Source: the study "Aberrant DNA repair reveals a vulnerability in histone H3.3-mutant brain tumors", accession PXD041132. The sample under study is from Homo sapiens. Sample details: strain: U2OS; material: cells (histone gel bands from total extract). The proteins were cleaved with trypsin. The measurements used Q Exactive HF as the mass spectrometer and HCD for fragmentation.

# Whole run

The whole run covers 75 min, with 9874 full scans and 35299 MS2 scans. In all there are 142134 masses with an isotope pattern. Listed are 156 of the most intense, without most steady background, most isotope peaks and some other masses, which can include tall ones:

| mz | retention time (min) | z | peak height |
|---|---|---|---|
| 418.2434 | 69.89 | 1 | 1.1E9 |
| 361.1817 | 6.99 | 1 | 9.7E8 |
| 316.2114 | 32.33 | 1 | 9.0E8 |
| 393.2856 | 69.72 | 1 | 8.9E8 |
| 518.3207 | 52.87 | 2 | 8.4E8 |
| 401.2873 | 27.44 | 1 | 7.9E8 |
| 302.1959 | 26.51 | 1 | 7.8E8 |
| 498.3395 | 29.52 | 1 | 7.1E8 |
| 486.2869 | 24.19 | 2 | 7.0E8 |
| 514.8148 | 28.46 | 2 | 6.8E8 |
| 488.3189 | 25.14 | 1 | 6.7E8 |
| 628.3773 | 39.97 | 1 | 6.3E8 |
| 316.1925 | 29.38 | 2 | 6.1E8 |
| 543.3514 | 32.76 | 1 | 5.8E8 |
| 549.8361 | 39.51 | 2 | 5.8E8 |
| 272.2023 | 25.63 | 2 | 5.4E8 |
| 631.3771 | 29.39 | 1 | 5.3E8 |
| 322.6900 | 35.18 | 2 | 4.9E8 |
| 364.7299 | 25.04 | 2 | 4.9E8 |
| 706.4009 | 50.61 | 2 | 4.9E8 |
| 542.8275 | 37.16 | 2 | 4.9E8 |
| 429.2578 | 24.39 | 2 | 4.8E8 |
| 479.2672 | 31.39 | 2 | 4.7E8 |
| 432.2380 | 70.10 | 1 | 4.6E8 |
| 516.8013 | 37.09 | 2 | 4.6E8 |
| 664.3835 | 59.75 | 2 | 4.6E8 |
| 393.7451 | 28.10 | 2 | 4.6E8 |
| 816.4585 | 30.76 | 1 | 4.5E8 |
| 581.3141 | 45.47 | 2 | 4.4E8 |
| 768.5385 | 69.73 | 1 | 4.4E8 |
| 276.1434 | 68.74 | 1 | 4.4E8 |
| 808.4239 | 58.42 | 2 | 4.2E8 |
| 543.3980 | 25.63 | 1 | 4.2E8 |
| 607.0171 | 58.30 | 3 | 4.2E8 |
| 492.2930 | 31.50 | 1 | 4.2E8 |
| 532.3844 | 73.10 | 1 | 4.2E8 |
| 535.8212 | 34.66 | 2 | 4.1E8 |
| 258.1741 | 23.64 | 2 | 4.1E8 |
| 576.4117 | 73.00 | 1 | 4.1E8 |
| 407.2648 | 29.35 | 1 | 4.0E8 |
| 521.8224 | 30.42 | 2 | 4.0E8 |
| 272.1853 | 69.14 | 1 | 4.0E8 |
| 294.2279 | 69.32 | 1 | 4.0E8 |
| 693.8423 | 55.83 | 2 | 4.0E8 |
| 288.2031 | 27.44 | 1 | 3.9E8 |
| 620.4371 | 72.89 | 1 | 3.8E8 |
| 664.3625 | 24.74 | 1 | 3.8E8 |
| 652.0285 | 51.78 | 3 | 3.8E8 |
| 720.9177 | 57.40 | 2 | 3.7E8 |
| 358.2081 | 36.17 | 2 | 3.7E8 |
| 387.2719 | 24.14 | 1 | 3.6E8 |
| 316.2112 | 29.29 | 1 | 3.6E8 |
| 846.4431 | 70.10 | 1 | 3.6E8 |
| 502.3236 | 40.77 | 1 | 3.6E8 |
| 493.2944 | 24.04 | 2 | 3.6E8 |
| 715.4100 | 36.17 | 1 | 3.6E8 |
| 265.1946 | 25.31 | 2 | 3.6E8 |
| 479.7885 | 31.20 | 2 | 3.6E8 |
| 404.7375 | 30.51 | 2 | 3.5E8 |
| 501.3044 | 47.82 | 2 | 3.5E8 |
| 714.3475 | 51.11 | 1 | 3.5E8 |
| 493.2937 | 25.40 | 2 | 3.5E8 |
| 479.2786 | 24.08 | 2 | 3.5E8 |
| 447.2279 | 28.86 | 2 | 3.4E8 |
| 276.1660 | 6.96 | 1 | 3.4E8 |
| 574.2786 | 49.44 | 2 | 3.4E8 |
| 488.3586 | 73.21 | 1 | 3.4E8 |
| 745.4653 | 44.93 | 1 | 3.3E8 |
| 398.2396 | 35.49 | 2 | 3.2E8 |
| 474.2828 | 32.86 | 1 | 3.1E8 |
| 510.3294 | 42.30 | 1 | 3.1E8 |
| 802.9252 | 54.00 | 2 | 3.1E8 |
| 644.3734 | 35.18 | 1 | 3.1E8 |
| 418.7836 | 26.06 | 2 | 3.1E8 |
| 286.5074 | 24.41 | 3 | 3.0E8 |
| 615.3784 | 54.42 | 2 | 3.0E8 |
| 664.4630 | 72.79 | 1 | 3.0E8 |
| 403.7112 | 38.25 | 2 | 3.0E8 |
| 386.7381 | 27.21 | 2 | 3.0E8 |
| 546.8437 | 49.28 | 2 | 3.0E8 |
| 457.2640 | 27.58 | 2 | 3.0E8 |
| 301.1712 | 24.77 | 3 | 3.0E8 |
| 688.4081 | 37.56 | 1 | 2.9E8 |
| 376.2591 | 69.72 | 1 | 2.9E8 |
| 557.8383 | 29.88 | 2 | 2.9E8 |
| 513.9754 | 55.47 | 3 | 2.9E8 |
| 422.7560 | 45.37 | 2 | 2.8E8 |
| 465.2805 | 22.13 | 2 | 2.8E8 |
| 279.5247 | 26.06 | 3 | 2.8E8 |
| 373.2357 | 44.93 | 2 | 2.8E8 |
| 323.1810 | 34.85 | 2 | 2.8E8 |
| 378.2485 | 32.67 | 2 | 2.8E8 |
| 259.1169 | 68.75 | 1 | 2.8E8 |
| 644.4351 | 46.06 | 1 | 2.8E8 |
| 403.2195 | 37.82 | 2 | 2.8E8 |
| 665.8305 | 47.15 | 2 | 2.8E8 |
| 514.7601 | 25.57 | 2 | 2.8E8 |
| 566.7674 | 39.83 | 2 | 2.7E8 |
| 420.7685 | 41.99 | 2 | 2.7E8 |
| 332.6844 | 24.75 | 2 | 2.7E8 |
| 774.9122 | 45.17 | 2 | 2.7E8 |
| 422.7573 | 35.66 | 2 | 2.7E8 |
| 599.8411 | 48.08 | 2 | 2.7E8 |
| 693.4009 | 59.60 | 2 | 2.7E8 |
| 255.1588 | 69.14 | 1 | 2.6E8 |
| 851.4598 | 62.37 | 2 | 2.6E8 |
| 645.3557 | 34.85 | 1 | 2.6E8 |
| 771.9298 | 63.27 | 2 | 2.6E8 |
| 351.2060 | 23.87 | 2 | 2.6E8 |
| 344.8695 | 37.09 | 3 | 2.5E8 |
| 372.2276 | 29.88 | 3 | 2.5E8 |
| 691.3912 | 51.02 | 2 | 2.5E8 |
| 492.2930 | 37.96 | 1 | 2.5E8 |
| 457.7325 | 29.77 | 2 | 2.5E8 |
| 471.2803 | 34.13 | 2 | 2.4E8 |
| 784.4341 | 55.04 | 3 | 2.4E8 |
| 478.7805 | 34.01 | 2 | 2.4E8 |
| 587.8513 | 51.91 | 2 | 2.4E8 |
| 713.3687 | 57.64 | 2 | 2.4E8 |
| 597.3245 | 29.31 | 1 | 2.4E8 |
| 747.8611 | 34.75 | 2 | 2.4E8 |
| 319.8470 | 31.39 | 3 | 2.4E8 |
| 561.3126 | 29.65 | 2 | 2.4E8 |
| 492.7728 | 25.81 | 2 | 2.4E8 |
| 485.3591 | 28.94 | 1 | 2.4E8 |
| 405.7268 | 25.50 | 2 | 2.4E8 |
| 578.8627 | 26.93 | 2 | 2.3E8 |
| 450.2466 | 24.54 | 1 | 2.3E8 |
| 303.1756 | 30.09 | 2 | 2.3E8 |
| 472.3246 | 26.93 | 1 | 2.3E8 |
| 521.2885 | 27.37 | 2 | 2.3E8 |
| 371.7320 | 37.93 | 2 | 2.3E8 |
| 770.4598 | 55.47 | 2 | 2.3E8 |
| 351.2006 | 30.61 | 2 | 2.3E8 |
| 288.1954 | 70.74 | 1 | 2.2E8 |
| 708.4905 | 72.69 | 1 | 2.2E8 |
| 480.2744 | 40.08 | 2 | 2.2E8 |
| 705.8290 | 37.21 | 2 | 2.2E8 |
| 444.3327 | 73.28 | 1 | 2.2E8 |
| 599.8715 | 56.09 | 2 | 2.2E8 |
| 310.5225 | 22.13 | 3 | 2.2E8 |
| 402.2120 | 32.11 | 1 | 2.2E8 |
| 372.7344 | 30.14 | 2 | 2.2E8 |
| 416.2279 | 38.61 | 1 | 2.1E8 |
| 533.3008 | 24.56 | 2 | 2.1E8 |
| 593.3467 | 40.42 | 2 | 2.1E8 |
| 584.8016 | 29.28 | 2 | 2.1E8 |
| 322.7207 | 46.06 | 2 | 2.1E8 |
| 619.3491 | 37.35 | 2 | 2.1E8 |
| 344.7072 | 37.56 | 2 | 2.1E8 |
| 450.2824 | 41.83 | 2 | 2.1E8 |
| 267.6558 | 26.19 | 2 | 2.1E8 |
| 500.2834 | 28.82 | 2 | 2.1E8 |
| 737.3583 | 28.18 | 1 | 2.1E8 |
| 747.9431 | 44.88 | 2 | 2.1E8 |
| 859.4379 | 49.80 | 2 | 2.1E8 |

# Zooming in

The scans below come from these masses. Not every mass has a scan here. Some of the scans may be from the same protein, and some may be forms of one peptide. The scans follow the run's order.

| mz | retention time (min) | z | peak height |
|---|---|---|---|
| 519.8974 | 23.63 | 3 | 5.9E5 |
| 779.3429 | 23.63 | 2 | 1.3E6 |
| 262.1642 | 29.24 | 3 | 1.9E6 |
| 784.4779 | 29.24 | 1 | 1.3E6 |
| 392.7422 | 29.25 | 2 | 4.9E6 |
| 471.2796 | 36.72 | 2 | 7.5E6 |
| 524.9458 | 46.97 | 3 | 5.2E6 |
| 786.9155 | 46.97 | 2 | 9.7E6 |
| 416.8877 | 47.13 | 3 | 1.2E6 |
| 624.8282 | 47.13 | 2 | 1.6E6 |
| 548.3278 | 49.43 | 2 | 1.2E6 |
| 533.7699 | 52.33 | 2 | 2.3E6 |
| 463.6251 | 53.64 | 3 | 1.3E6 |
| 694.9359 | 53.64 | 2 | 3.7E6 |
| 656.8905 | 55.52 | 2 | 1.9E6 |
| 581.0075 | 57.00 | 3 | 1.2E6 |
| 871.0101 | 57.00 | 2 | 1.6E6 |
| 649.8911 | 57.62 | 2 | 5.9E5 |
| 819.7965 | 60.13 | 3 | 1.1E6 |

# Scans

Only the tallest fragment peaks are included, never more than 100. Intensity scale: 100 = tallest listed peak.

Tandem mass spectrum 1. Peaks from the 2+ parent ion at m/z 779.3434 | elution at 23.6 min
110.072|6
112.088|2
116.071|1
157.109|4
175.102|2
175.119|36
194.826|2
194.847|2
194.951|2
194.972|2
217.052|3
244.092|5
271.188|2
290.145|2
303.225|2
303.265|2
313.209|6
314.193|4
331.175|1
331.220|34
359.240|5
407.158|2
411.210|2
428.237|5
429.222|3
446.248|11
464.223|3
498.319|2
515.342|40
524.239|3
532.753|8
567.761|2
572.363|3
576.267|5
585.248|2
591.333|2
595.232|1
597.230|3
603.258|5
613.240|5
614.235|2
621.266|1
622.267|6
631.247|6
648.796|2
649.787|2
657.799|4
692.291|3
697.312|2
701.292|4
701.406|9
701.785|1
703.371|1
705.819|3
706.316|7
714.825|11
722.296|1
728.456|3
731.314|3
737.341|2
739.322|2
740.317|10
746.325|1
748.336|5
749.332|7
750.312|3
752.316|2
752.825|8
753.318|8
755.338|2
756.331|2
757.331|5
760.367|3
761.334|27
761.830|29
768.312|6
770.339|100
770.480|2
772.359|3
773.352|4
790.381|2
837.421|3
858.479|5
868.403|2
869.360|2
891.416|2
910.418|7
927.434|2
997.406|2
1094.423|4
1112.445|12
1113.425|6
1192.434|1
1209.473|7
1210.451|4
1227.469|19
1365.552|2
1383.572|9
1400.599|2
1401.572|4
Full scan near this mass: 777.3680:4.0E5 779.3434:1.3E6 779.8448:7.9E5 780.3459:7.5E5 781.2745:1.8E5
Sequence: ENYSHHTQDDRR
How sure: 0.99
Other possibilities: none found
Source protein: TATA-binding protein-associated factor 2N (TAF15, Q92804)
Peak identities: {"110.07": "Imm-H", "112.09": "Imm-R-NH3", "157.11": "y1-H2O", "175.12": "y1", "244.09": "b2", "313.21": "y2-H2O", "314.19": "y2-NH3", "331.22": "y2", "407.16": "b3", "428.24": "y3-H2O", "429.22": "y3-NH3", "446.25": "y3", "464.22": "y7²⁺", "524.24": "y8-NH3²⁺", "532.75": "y8²⁺", "567.76": "y9-NH3²⁺", "576.27": "y9²⁺", "603.26": "a5", "613.24": "b5-H2O", "614.24": "b10²⁺", "631.25": "b5", "648.80": "y10-H2O²⁺", "657.80": "y10²⁺", "692.29": "b11²⁺", "705.82": "y11-H2O²⁺", "706.32": "y11-NH3²⁺", "714.83": "y11²⁺", "740.32": "a6", "768.31": "b6", "770.34": "p-H2O²⁺", "772.36": "y6-H2O", "773.35": "y6-NH3", "790.38": "y6", "869.36": "b7", "910.42": "y7-NH3", "927.43": "y7", "997.41": "b8", "1094.42": "b9-H2O", "1112.45": "b9", "1209.47": "b10-H2O", "1210.45": "b10-NH3", "1227.47": "b10", "1365.55": "b11-H2O", "1383.57": "b11"}

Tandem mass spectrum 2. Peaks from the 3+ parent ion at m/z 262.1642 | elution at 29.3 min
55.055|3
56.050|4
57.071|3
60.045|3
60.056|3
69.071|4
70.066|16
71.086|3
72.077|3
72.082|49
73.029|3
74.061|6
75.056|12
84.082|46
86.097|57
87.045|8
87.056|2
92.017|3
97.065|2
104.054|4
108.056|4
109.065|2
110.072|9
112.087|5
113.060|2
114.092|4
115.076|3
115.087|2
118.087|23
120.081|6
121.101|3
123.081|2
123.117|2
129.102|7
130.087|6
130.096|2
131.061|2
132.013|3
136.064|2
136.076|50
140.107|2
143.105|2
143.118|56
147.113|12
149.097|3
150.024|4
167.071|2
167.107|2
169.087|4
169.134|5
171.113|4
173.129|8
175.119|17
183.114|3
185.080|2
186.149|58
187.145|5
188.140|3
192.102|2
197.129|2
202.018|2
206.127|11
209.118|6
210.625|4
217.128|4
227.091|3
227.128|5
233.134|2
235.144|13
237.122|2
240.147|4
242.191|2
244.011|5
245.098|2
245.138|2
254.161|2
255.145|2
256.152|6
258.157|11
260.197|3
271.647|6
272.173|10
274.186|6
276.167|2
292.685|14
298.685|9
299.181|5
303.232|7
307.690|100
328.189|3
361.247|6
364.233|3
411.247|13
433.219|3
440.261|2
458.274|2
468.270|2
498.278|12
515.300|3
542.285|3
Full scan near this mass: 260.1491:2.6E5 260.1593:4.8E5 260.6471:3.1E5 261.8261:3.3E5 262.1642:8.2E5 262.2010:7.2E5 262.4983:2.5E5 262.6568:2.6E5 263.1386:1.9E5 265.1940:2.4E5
Sequence: GIVSRPR
How sure: 0.95
Other possibilities: none found
Source protein: Uridine 5'-monophosphate synthase (UMPS, P11172)
Peak identities: {"60.05": "Imm-S", "70.07": "Imm-P", "72.08": "Imm-V", "86.10": "Imm-L/I", "112.09": "Imm-R-NH3", "143.12": "a2", "171.11": "b2", "175.12": "y1", "206.13": "y3-NH3²⁺", "254.16": "y2-H2O", "255.15": "y2-NH3", "258.16": "y4²⁺", "272.17": "y2", "298.69": "y5-H2O²⁺", "299.18": "y5-NH3²⁺", "307.69": "y5²⁺", "364.23": "y6²⁺", "411.25": "y3-NH3", "440.26": "internal VSRP", "498.28": "y4-NH3"}

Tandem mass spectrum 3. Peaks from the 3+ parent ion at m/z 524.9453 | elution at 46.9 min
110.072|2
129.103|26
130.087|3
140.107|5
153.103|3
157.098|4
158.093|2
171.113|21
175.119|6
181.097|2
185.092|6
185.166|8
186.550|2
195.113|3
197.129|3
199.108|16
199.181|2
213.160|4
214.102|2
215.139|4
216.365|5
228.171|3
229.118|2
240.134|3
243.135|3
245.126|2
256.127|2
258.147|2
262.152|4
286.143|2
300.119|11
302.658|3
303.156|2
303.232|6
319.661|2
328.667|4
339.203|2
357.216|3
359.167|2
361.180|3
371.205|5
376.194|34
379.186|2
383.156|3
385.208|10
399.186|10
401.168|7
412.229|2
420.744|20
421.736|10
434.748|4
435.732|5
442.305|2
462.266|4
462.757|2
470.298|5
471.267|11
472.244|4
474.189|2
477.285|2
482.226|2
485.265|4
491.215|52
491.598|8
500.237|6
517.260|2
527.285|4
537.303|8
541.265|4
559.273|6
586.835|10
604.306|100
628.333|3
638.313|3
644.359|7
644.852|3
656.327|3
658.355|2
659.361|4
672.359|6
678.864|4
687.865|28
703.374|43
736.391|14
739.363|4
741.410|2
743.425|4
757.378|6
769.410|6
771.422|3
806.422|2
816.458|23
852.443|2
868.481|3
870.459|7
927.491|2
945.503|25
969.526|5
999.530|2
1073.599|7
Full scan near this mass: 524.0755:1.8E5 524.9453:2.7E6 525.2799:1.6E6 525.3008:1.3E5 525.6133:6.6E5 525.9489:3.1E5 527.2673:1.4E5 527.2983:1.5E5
Sequence: TPSDVKELVLDNSR
How sure: 0.99
Other possibilities: none found
Source protein: Acidic leucine-rich nuclear phosphoprotein 32 family member A (ANP32A, P39687)
Peak identities: {"157.10": "internal PS-CO", "158.09": "y1-NH3", "171.11": "a2", "175.12": "y1", "181.10": "b2-H2O", "185.09": "internal PS", "185.17": "internal LV-CO", "199.11": "b2", "213.16": "internal LV", "215.14": "internal EL-CO", "228.17": "internal VK", "229.12": "internal LD", "243.14": "internal EL", "245.13": "y2-NH3", "258.15": "a3", "262.15": "y2", "286.14": "b3", "300.12": "internal PSD", "302.66": "y5²⁺", "339.20": "internal VKE-H2O", "357.22": "internal VKE", "359.17": "y3-NH3", "376.19": "y3", "379.19": "b7²⁺", "383.16": "b4-H2O", "399.19": "internal PSDV", "401.17": "b4", "435.73": "b8²⁺", "470.30": "internal VKEL", "472.24": "a5", "474.19": "y4-NH3", "482.23": "b5-H2O", "485.27": "b9²⁺", "491.22": "y4", "500.24": "b5", "527.29": "internal PSDVK", "537.30": "y9²⁺", "586.84": "y10²⁺", "604.31": "y5", "628.33": "b6", "644.36": "y11²⁺", "656.33": "internal PSDVKE", "678.86": "y12-H2O²⁺", "687.87": "y12²⁺", "703.37": "y6", "736.39": "y13²⁺", "739.36": "b7-H2O", "757.38": "b7", "816.46": "y7", "852.44": "b8-H2O", "870.46": "b8", "927.49": "y8-H2O", "945.50": "y8", "969.53": "b9", "1073.60": "y9"}

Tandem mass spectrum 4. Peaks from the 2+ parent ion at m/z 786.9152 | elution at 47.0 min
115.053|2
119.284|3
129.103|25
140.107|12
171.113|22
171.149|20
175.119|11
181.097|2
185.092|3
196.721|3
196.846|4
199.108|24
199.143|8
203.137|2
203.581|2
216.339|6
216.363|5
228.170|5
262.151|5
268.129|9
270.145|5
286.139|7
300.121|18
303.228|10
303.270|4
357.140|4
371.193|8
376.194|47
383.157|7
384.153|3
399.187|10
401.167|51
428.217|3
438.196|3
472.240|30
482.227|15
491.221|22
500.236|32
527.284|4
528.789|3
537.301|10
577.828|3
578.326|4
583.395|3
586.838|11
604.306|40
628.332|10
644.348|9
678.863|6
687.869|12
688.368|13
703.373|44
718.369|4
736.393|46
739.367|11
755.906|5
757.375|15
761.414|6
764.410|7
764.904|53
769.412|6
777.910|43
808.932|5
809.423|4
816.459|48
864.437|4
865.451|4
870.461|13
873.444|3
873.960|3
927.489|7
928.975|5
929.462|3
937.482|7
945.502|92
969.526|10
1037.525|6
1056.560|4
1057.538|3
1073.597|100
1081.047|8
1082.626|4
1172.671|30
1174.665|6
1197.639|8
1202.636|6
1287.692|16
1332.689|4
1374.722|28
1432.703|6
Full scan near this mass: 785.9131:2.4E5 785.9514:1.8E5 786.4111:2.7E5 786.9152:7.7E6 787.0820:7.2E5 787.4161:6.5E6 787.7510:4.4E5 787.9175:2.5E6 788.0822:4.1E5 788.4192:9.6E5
Same neutral mass as scan 3, in a different charge state and at about the same time. Recurring here: that scan's y7, y8, y9, y9²⁺, y10²⁺, y11²⁺, y12²⁺ and y13²⁺.
Sequence: TPSDVKELVLDNSR
How sure: 0.99
Other possibilities: none found
Source protein: Acidic leucine-rich nuclear phosphoprotein 32 family member A (ANP32A, P39687)
Peak identities: {"171.11": "a2", "175.12": "y1", "181.10": "b2-H2O", "185.09": "internal PS", "199.11": "b2", "228.17": "internal VK", "262.15": "y2", "268.13": "b3-H2O", "286.14": "b3", "300.12": "internal PSD", "376.19": "y3", "383.16": "b4-H2O", "399.19": "internal PSDV", "401.17": "b4", "472.24": "a5", "482.23": "b5-H2O", "491.22": "y4", "500.24": "b5", "527.28": "internal PSDVK", "528.79": "y9-NH3²⁺", "537.30": "y9²⁺", "577.83": "y10-H2O²⁺", "578.33": "y10-NH3²⁺", "586.84": "y10²⁺", "604.31": "y5", "628.33": "b6", "644.35": "y11²⁺", "678.86": "y12-H2O²⁺", "687.87": "y12²⁺", "688.37": "y12²⁺ M+1", "703.37": "y6", "736.39": "y13²⁺", "739.37": "b7-H2O", "757.38": "b7", "777.91": "p-H2O²⁺", "816.46": "y7", "870.46": "b8", "927.49": "y8-H2O", "945.50": "y8", "969.53": "b9", "1073.60": "y9", "1172.67": "y10", "1197.64": "b11", "1287.69": "y11", "1374.72": "y12"}

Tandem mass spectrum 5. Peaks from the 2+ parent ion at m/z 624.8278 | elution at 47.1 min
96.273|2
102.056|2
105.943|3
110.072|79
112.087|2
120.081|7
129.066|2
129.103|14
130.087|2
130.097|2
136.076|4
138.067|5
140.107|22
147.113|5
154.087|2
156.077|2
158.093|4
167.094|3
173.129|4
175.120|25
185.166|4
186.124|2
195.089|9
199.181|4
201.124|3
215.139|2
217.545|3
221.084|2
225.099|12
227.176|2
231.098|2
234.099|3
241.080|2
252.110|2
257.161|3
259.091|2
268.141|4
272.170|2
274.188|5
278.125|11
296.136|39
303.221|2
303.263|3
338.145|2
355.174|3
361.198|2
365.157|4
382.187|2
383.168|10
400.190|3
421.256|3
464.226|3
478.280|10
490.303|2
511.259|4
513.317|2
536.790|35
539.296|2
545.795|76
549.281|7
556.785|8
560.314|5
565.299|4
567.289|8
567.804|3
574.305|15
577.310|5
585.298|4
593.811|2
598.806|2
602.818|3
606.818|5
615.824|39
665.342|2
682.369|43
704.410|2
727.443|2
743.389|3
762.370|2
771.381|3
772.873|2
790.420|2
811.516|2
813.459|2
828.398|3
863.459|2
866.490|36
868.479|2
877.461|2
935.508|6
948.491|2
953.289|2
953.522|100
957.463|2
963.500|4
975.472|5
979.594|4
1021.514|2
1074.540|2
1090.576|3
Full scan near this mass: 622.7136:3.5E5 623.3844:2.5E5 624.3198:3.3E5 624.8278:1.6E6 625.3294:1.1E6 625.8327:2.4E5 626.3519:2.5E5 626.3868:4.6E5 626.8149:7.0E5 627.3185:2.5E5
Sequence: TGHSK(+56.03)GFGFVR
How sure: 0.90
Other possibilities: none found
Source protein: TAR DNA-binding protein 43 (TARDBP, Q13148)
Peak identities: {"110.07": "Imm-H", "112.09": "Imm-R-NH3", "120.08": "Imm-F", "158.09": "y1-NH3", "167.09": "internal GH-CO", "175.12": "y1", "195.09": "internal GH", "225.10": "internal HS", "257.16": "y2-NH3", "268.14": "a3", "274.19": "y2", "278.13": "b3-H2O", "296.14": "b3", "355.17": "a4", "365.16": "b4-H2O", "383.17": "b4", "421.26": "y3", "478.28": "y4", "536.79": "y9-H2O²⁺", "539.30": "a5", "545.80": "y9²⁺", "549.28": "b5-H2O", "565.30": "y10-H2O²⁺", "567.29": "b5", "574.31": "y10²⁺", "615.82": "p-H2O²⁺", "665.34": "y6-NH3", "682.37": "y6", "743.39": "a7", "771.38": "b7", "828.40": "b8", "866.49": "y7", "935.51": "y8-H2O", "953.52": "y8", "957.46": "b9-H2O", "975.47": "b9", "1074.54": "b10", "1090.58": "y9"}

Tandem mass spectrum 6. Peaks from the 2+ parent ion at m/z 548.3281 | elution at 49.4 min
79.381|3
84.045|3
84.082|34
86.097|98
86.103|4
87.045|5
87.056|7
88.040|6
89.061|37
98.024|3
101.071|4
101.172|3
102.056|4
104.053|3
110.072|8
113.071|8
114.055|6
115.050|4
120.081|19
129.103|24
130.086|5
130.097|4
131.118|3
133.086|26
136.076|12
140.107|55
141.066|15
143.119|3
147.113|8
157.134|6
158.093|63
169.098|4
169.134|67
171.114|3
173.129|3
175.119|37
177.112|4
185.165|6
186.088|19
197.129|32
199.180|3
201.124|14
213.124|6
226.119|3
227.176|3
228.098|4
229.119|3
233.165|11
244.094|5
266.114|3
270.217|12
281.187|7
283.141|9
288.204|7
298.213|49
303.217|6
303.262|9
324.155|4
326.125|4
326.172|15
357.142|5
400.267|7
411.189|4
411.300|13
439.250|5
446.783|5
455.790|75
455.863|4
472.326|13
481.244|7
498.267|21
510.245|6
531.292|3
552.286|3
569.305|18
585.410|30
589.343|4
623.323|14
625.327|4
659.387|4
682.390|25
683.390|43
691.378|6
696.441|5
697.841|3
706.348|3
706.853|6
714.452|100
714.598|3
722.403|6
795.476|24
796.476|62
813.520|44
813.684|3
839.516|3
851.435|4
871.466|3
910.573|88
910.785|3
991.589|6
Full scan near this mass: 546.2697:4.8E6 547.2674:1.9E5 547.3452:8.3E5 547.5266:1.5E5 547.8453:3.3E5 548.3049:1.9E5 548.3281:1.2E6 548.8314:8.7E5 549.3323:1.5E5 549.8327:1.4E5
Sequence: NAPVELK(+56.03)IR
How sure: 0.90
Other possibilities: none found
Source protein: 26S proteasome non-ATPase regulatory subunit 5 (PSMD5, Q16401)
Peak identities: {"84.05": "Imm-E-H2O", "86.10": "Imm-L/I", "87.06": "a1", "102.06": "Imm-E", "158.09": "a2", "175.12": "y1", "186.09": "b2", "266.11": "b3-NH3", "283.14": "b3", "288.20": "y2", "326.17": "internal PVE", "411.30": "internal LK(+56.03)I", "446.78": "y7-H2O²⁺", "455.79": "y7²⁺", "472.33": "y3", "585.41": "y4", "696.44": "y5-H2O", "714.45": "y5", "813.52": "y6", "910.57": "y7"}

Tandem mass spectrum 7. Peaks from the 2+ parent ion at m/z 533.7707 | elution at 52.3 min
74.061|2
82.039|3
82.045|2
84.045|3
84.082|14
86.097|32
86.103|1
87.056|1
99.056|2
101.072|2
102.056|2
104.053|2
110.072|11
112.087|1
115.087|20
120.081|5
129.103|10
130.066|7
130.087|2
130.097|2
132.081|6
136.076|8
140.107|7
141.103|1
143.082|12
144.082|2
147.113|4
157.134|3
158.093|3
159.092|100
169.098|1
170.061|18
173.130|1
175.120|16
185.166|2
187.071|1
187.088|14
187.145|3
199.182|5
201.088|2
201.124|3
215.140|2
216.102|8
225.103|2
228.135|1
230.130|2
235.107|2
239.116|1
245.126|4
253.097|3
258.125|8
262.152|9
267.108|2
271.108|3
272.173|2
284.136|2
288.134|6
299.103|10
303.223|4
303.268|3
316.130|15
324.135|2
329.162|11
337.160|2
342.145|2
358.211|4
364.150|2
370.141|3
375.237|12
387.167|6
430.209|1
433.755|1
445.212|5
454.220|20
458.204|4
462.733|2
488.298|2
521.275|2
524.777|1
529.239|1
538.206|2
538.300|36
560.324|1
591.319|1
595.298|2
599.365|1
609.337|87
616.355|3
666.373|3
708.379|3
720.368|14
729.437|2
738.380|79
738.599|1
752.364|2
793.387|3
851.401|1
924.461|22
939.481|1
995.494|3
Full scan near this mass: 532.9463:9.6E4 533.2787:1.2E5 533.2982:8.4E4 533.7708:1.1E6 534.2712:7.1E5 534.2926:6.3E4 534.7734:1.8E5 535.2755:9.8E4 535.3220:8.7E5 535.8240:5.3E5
Sequence: AAWEAYLSR
How sure: 0.99
Other possibilities: none found
Source protein: Uridine 5'-monophosphate synthase (UMPS, P11172)
Peak identities: {"84.05": "Imm-E-H2O", "86.10": "Imm-L/I", "102.06": "Imm-E", "112.09": "Imm-R-NH3", "115.09": "a2", "136.08": "Imm-Y", "143.08": "b2", "158.09": "y1-NH3", "159.09": "Imm-W", "173.13": "internal LS-CO", "175.12": "y1", "201.09": "internal EA", "201.12": "internal LS", "230.13": "internal AW-CO", "235.11": "internal AY", "245.13": "y2-NH3", "258.13": "internal AW", "262.15": "y2", "288.13": "internal WE-CO", "316.13": "internal WE", "329.16": "b3", "358.21": "y3-NH3", "364.15": "internal EAY", "375.24": "y3", "387.17": "internal AWE", "430.21": "a4", "454.22": "y7-NH3²⁺", "458.20": "b4", "462.73": "y7²⁺", "521.28": "y4-NH3", "529.24": "b5", "538.30": "y4", "609.34": "y5", "720.37": "y6-H2O", "738.38": "y6", "924.46": "y7", "995.49": "y8"}

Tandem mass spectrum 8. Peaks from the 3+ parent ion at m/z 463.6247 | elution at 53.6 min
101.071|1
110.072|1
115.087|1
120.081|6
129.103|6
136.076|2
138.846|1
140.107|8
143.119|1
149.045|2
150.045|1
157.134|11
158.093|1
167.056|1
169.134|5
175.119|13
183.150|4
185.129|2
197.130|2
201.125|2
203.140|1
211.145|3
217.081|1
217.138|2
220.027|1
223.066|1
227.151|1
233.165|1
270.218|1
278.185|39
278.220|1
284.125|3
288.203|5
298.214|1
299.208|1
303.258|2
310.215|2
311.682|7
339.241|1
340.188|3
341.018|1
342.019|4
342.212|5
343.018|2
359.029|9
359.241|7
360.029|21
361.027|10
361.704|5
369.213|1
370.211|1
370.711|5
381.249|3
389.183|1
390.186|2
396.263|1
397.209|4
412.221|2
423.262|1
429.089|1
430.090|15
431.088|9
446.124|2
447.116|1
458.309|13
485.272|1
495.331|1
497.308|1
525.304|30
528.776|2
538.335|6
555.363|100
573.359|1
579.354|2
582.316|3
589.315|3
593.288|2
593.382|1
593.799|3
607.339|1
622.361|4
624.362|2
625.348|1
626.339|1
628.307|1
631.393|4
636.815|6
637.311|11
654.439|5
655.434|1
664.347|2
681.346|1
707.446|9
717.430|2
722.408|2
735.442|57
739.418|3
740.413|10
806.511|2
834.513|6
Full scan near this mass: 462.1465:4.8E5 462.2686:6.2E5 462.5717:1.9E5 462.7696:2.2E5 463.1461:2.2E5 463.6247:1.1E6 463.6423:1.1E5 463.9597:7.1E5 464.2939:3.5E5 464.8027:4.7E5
Sequence: KGPELPLVPVK(+56.03)R
How sure: 0.90
Other possibilities: none found
Source protein: U5 small nuclear ribonucleoprotein 40 kDa protein (SNRNP40, Q96DI7)
Peak identities: {"158.09": "y1-NH3", "169.13": "internal VP-CO", "175.12": "y1", "183.15": "internal LP-CO", "197.13": "internal VP", "211.15": "internal LP", "278.19": "y4²⁺", "284.13": "internal GPE", "310.22": "internal PLV", "311.68": "b6²⁺", "340.19": "internal PEL", "342.21": "y2-NH3", "359.24": "y2", "381.25": "internal PVK(+56.03)", "397.21": "internal GPEL", "412.22": "b4", "458.31": "y3", "497.31": "a5", "525.30": "b5", "538.34": "y4-NH3", "555.36": "y4", "622.36": "b6", "707.45": "a7", "717.43": "b7-H2O", "735.44": "b7", "806.51": "a8", "834.51": "b8"}

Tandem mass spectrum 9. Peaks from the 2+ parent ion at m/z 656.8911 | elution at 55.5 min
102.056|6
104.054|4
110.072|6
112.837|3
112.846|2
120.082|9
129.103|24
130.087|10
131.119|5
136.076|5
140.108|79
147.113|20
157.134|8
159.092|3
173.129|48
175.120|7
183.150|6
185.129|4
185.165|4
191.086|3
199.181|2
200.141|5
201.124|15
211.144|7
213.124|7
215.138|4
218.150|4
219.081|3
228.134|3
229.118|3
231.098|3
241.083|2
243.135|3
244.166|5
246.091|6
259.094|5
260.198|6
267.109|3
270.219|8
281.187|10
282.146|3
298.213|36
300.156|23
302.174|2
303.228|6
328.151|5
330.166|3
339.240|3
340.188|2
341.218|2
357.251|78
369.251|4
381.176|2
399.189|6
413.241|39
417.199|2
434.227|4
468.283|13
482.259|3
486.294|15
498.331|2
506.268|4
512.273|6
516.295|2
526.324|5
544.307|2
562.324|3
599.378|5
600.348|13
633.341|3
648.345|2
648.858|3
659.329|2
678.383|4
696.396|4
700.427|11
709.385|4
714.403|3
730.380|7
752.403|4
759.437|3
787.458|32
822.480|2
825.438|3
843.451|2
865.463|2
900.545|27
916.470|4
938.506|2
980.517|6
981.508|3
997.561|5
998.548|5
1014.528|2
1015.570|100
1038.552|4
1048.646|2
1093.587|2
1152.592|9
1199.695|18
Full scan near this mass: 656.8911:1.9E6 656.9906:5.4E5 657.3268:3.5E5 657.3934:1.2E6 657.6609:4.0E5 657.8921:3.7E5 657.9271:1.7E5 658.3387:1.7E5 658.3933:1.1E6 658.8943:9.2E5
Sequence: IK(+56.03)DLSTIEPLK
How sure: 0.90
Other possibilities: none found
Source protein: Acidic leucine-rich nuclear phosphoprotein 32 family member A (ANP32A, P39687) (or a close relative)
Peak identities: {"102.06": "Imm-E", "129.10": "y1-H2O", "130.09": "y1-NH3", "147.11": "y1", "173.13": "internal LS-CO", "183.15": "internal PL-CO", "201.12": "internal LS", "211.14": "internal PL", "215.14": "internal TI", "229.12": "internal DL", "243.14": "internal IE", "260.20": "y2", "270.22": "a2", "281.19": "b2-NH3", "298.21": "b2", "300.16": "internal K(+56.03)D", "302.17": "internal LST", "339.24": "y3-H2O", "340.19": "internal IEP", "357.25": "y3", "413.24": "b3", "417.20": "internal DLST", "468.28": "y4-H2O", "486.29": "y4", "498.33": "a4", "526.32": "b4", "599.38": "y5", "600.35": "y10²⁺", "696.40": "b6-H2O", "700.43": "y6", "714.40": "b6", "787.46": "y7", "900.55": "y8", "997.56": "y9-H2O", "998.55": "y9-NH3", "1015.57": "y9", "1199.70": "y10"}

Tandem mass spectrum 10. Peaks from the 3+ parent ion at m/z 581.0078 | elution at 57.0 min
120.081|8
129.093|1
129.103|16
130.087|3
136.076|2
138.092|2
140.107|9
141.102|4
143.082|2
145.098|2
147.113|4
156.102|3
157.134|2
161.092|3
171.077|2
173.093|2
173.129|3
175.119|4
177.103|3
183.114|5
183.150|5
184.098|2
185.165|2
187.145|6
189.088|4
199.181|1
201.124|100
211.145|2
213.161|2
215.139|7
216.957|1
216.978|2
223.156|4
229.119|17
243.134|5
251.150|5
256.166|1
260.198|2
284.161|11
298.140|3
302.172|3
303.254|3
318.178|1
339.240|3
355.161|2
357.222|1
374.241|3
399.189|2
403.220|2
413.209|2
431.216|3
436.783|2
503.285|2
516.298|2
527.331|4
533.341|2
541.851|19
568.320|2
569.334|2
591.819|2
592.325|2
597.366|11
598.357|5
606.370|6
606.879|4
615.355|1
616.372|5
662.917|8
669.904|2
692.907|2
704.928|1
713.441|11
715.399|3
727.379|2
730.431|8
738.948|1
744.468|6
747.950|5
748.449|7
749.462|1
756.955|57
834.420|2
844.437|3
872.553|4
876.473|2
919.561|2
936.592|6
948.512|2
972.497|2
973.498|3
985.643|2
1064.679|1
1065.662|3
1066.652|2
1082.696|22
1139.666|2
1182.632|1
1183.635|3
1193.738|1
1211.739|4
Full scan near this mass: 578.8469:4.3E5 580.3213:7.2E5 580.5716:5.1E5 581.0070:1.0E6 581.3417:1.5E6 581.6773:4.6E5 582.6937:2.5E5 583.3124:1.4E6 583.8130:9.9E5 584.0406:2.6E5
Sequence: DLSTIEPLKKLENLK
How sure: 0.99
Other possibilities: none found
Source protein: Acidic leucine-rich nuclear phosphoprotein 32 family member A (ANP32A, P39687)
Peak identities: {"129.10": "y1-H2O", "130.09": "y1-NH3", "147.11": "y1", "161.09": "internal ST-CO", "171.08": "internal ST-H2O", "183.15": "internal PL-CO", "187.15": "internal TI-CO", "189.09": "internal ST", "201.12": "a2", "211.15": "internal PL", "215.14": "internal TI", "229.12": "b2", "243.13": "internal IE", "260.20": "y2", "284.16": "internal LST-H2O", "298.14": "b3-H2O", "302.17": "internal LST", "339.24": "internal PLK", "374.24": "y3", "399.19": "b4-H2O", "431.22": "internal STIE", "436.78": "y7²⁺", "503.29": "y4", "533.34": "y9-NH3²⁺", "541.85": "y9²⁺", "597.37": "y10-H2O²⁺", "598.36": "y5-H2O", "606.37": "y10²⁺", "616.37": "y5", "662.92": "y11²⁺", "704.93": "y12-NH3²⁺", "713.44": "y12²⁺", "744.47": "y6", "747.95": "y13-H2O²⁺", "748.45": "y13-NH3²⁺", "756.96": "y13²⁺", "872.55": "y7", "985.64": "y8", "1064.68": "y9-H2O", "1065.66": "y9-NH3", "1082.70": "y9", "1193.74": "y10-H2O", "1211.74": "y10"}

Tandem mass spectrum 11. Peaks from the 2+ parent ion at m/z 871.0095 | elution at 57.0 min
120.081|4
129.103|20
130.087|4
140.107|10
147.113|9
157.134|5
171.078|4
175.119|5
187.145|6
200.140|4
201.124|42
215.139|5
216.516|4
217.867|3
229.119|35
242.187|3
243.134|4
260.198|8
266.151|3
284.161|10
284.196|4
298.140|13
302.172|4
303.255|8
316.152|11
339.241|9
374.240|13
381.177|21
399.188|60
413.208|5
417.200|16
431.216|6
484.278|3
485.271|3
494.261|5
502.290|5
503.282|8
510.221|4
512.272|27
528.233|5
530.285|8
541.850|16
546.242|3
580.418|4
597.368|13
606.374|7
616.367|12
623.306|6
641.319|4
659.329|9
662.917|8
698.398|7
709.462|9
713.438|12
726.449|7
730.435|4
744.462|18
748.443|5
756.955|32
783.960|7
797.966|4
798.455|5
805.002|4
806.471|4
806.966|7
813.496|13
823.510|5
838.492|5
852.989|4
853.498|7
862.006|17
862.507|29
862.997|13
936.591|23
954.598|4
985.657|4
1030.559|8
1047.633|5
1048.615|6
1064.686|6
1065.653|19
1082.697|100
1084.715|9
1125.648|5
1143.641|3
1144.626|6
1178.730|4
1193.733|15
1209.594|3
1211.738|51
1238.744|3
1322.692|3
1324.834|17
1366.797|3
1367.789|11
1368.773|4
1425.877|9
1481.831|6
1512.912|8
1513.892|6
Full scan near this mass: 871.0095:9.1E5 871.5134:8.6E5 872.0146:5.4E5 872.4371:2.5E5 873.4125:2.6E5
The same neutral mass as scan 10, at another charge and at about the same time. The peaks in common include scan 10's y8, y9, y9²⁺, y10, y10²⁺, y11²⁺, y12²⁺ and y13²⁺.
Sequence: DLSTIEPLKKLENLK
How sure: 0.99
Other possibilities: none found
Source protein: Acidic leucine-rich nuclear phosphoprotein 32 family member A (ANP32A, P39687)
Peak identities: {"129.10": "y1-H2O", "130.09": "y1-NH3", "147.11": "y1", "187.15": "internal TI-CO", "201.12": "a2", "215.14": "internal TI", "229.12": "b2", "242.19": "y2-H2O", "243.13": "internal IE", "260.20": "y2", "284.16": "internal LST-H2O", "298.14": "b3-H2O", "302.17": "internal LST", "316.15": "b3", "339.24": "internal PLK", "374.24": "y3", "399.19": "b4-H2O", "417.20": "b4", "431.22": "internal STIE", "485.27": "y4-H2O", "502.29": "a5", "503.28": "y4", "512.27": "b5-H2O", "530.29": "b5", "541.85": "y9²⁺", "580.42": "internal PLKKL", "597.37": "y10-H2O²⁺", "606.37": "y10²⁺", "616.37": "y5", "641.32": "b6-H2O", "659.33": "b6", "662.92": "y11²⁺", "709.46": "internal PLKKLE", "713.44": "y12²⁺", "726.45": "y6-H2O", "744.46": "y6", "748.44": "y13-NH3²⁺", "756.96": "y13²⁺", "797.97": "b14²⁺", "813.50": "y14²⁺", "862.01": "p-H2O²⁺", "862.51": "p-NH3²⁺", "985.66": "y8", "1064.69": "y9-H2O", "1065.65": "y9-NH3", "1082.70": "y9", "1125.65": "b10", "1193.73": "y10-H2O", "1211.74": "y10", "1238.74": "b11", "1324.83": "y11", "1367.79": "b12", "1425.88": "y12", "1481.83": "b13", "1512.91": "y13"}

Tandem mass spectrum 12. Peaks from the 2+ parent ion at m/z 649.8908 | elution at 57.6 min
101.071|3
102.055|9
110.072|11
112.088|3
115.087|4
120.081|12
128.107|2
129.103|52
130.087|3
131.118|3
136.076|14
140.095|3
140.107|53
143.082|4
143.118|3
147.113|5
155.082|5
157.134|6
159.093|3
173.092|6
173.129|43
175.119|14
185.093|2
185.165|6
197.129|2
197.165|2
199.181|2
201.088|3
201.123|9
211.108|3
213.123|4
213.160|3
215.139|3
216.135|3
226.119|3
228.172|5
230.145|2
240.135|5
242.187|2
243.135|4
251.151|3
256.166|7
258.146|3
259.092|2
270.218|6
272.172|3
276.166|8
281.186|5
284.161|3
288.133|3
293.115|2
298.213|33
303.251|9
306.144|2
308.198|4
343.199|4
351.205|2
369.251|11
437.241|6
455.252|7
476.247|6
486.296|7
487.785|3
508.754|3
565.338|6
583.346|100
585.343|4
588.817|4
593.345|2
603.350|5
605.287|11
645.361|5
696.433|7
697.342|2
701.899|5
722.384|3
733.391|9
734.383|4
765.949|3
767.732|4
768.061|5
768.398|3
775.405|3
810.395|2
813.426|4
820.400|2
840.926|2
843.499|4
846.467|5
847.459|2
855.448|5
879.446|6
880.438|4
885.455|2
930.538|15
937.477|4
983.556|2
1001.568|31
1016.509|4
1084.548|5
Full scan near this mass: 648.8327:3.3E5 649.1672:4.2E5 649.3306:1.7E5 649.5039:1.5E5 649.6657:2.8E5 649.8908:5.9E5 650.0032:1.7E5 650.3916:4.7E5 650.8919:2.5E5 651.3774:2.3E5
Sequence: IK(+56.03)ASFIPPLEK
How sure: 0.90
Other possibilities: none found
Source protein: Pigment epithelium-derived factor (SERPINF1, Q95121, Bos taurus), a common contaminant
Peak identities: {"102.06": "Imm-E", "120.08": "Imm-F", "129.10": "y1-H2O", "130.09": "y1-NH3", "147.11": "y1", "258.15": "y2-H2O", "270.22": "a2", "281.19": "b2-NH3", "288.13": "internal ASF-H2O", "298.21": "b2", "306.14": "internal ASF", "308.20": "internal IPP", "343.20": "internal K(+56.03)AS", "369.25": "b3", "437.24": "internal PPLE", "486.30": "y4", "565.34": "y5-H2O", "583.35": "y5", "585.34": "b5-H2O", "593.35": "y10²⁺", "603.35": "b5", "696.43": "y6", "843.50": "y7", "930.54": "y8", "983.56": "y9-H2O", "1001.57": "y9"}

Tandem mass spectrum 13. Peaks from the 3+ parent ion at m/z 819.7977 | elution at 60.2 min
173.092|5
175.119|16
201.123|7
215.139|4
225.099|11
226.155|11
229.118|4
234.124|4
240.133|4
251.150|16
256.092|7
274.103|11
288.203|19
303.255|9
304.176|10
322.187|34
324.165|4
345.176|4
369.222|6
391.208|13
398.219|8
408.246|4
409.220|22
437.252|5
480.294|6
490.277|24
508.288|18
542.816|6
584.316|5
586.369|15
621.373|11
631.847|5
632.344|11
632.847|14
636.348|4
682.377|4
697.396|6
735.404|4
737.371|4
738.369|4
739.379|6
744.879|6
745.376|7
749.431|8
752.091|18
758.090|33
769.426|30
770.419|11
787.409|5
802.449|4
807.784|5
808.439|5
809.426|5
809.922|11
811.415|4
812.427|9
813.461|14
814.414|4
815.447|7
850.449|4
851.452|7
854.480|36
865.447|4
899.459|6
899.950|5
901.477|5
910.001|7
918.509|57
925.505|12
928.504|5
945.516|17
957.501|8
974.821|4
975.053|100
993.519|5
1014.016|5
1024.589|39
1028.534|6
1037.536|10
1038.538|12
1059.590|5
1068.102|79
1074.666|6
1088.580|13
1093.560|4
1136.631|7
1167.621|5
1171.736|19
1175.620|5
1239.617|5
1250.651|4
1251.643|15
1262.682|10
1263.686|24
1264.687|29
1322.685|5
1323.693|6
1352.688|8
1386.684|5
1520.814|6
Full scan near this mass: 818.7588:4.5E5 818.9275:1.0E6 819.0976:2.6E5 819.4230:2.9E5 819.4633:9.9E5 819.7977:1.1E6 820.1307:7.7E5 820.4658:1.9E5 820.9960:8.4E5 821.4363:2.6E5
Sequence: ALHSVLQAVPLNELRQQAAELR as its M+1 isotope
How sure: 0.99
Other possibilities: none found
Source protein: 26S proteasome non-ATPase regulatory subunit 5 (PSMD5, Q16401)
Peak identities: {"175.12": "y1", "225.10": "internal HS", "251.15": "internal LH", "288.20": "y2", "304.18": "b3-H2O", "322.19": "b3", "324.17": "internal HSV", "391.21": "b4-H2O", "409.22": "b4", "437.25": "internal LHSV", "480.29": "a5", "490.28": "b5-H2O", "508.29": "b5", "542.82": "y9²⁺", "621.37": "b6", "749.43": "b7", "758.09": "y20³⁺", "769.43": "y13²⁺", "813.46": "p-H2O³⁺", "854.48": "y15²⁺", "910.00": "y16-NH3²⁺", "918.51": "y16²⁺", "975.05": "y17²⁺", "1024.59": "y18²⁺", "1059.59": "y19-NH3²⁺", "1068.10": "y19²⁺", "1136.63": "y20²⁺", "1520.81": "y13-NH3"}

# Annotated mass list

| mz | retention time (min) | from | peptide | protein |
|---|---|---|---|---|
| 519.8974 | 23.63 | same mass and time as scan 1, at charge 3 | ENYSHHTQDDRR | TAF15 |
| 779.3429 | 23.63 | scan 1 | ENYSHHTQDDRR | TAF15 |
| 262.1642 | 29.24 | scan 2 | GIVSRPR | UMPS |
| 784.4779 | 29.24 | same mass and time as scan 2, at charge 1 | GIVSRPR | UMPS |
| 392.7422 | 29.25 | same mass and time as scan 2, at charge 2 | GIVSRPR | UMPS |
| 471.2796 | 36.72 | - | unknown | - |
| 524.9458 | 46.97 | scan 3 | TPSDVKELVLDNSR | ANP32A |
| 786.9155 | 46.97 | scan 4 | TPSDVKELVLDNSR | ANP32A |
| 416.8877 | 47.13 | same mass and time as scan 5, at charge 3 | TGHSK(+56.03)GFGFVR | TARDBP |
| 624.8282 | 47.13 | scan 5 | TGHSK(+56.03)GFGFVR | TARDBP |
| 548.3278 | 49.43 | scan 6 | NAPVELK(+56.03)IR | PSMD5 |
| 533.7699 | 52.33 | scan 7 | AAWEAYLSR | UMPS |
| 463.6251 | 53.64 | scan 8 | KGPELPLVPVK(+56.03)R | SNRNP40 |
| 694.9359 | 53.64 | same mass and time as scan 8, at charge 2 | KGPELPLVPVK(+56.03)R | SNRNP40 |
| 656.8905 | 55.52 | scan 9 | IK(+56.03)DLSTIEPLK | ANP32A (or a close relative) |
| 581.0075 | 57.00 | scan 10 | DLSTIEPLKKLENLK | ANP32A |
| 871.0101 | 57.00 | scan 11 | DLSTIEPLKKLENLK | ANP32A |
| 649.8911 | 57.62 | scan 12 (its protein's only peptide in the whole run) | IK(+56.03)ASFIPPLEK | SERPINF1 of Bos taurus, a contaminant (rests on one peptide) |
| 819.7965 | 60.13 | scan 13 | ALHSVLQAVPLNELRQQAAELR as its M+1 isotope | PSMD5 |

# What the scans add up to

- Scans 2 and 7: 2 peptides of Uridine 5'-monophosphate synthase (UMPS, P11172). These scans cover residues 42-48 and 469-477 of its 480 residues.
- Scans 3, 4, 9, 10 and 11: 3 peptides of Acidic leucine-rich nuclear phosphoprotein 32 family member A (ANP32A, P39687). These scans cover residues 15-28 and 100-116 of its 249 residues. 1 of the peptides could also come from a close relative.
- Scans 6 and 13: 2 peptides of 26S proteasome non-ATPase regulatory subunit 5 (PSMD5, Q16401). These scans cover residues 24-45 and 352-360 of its 504 residues.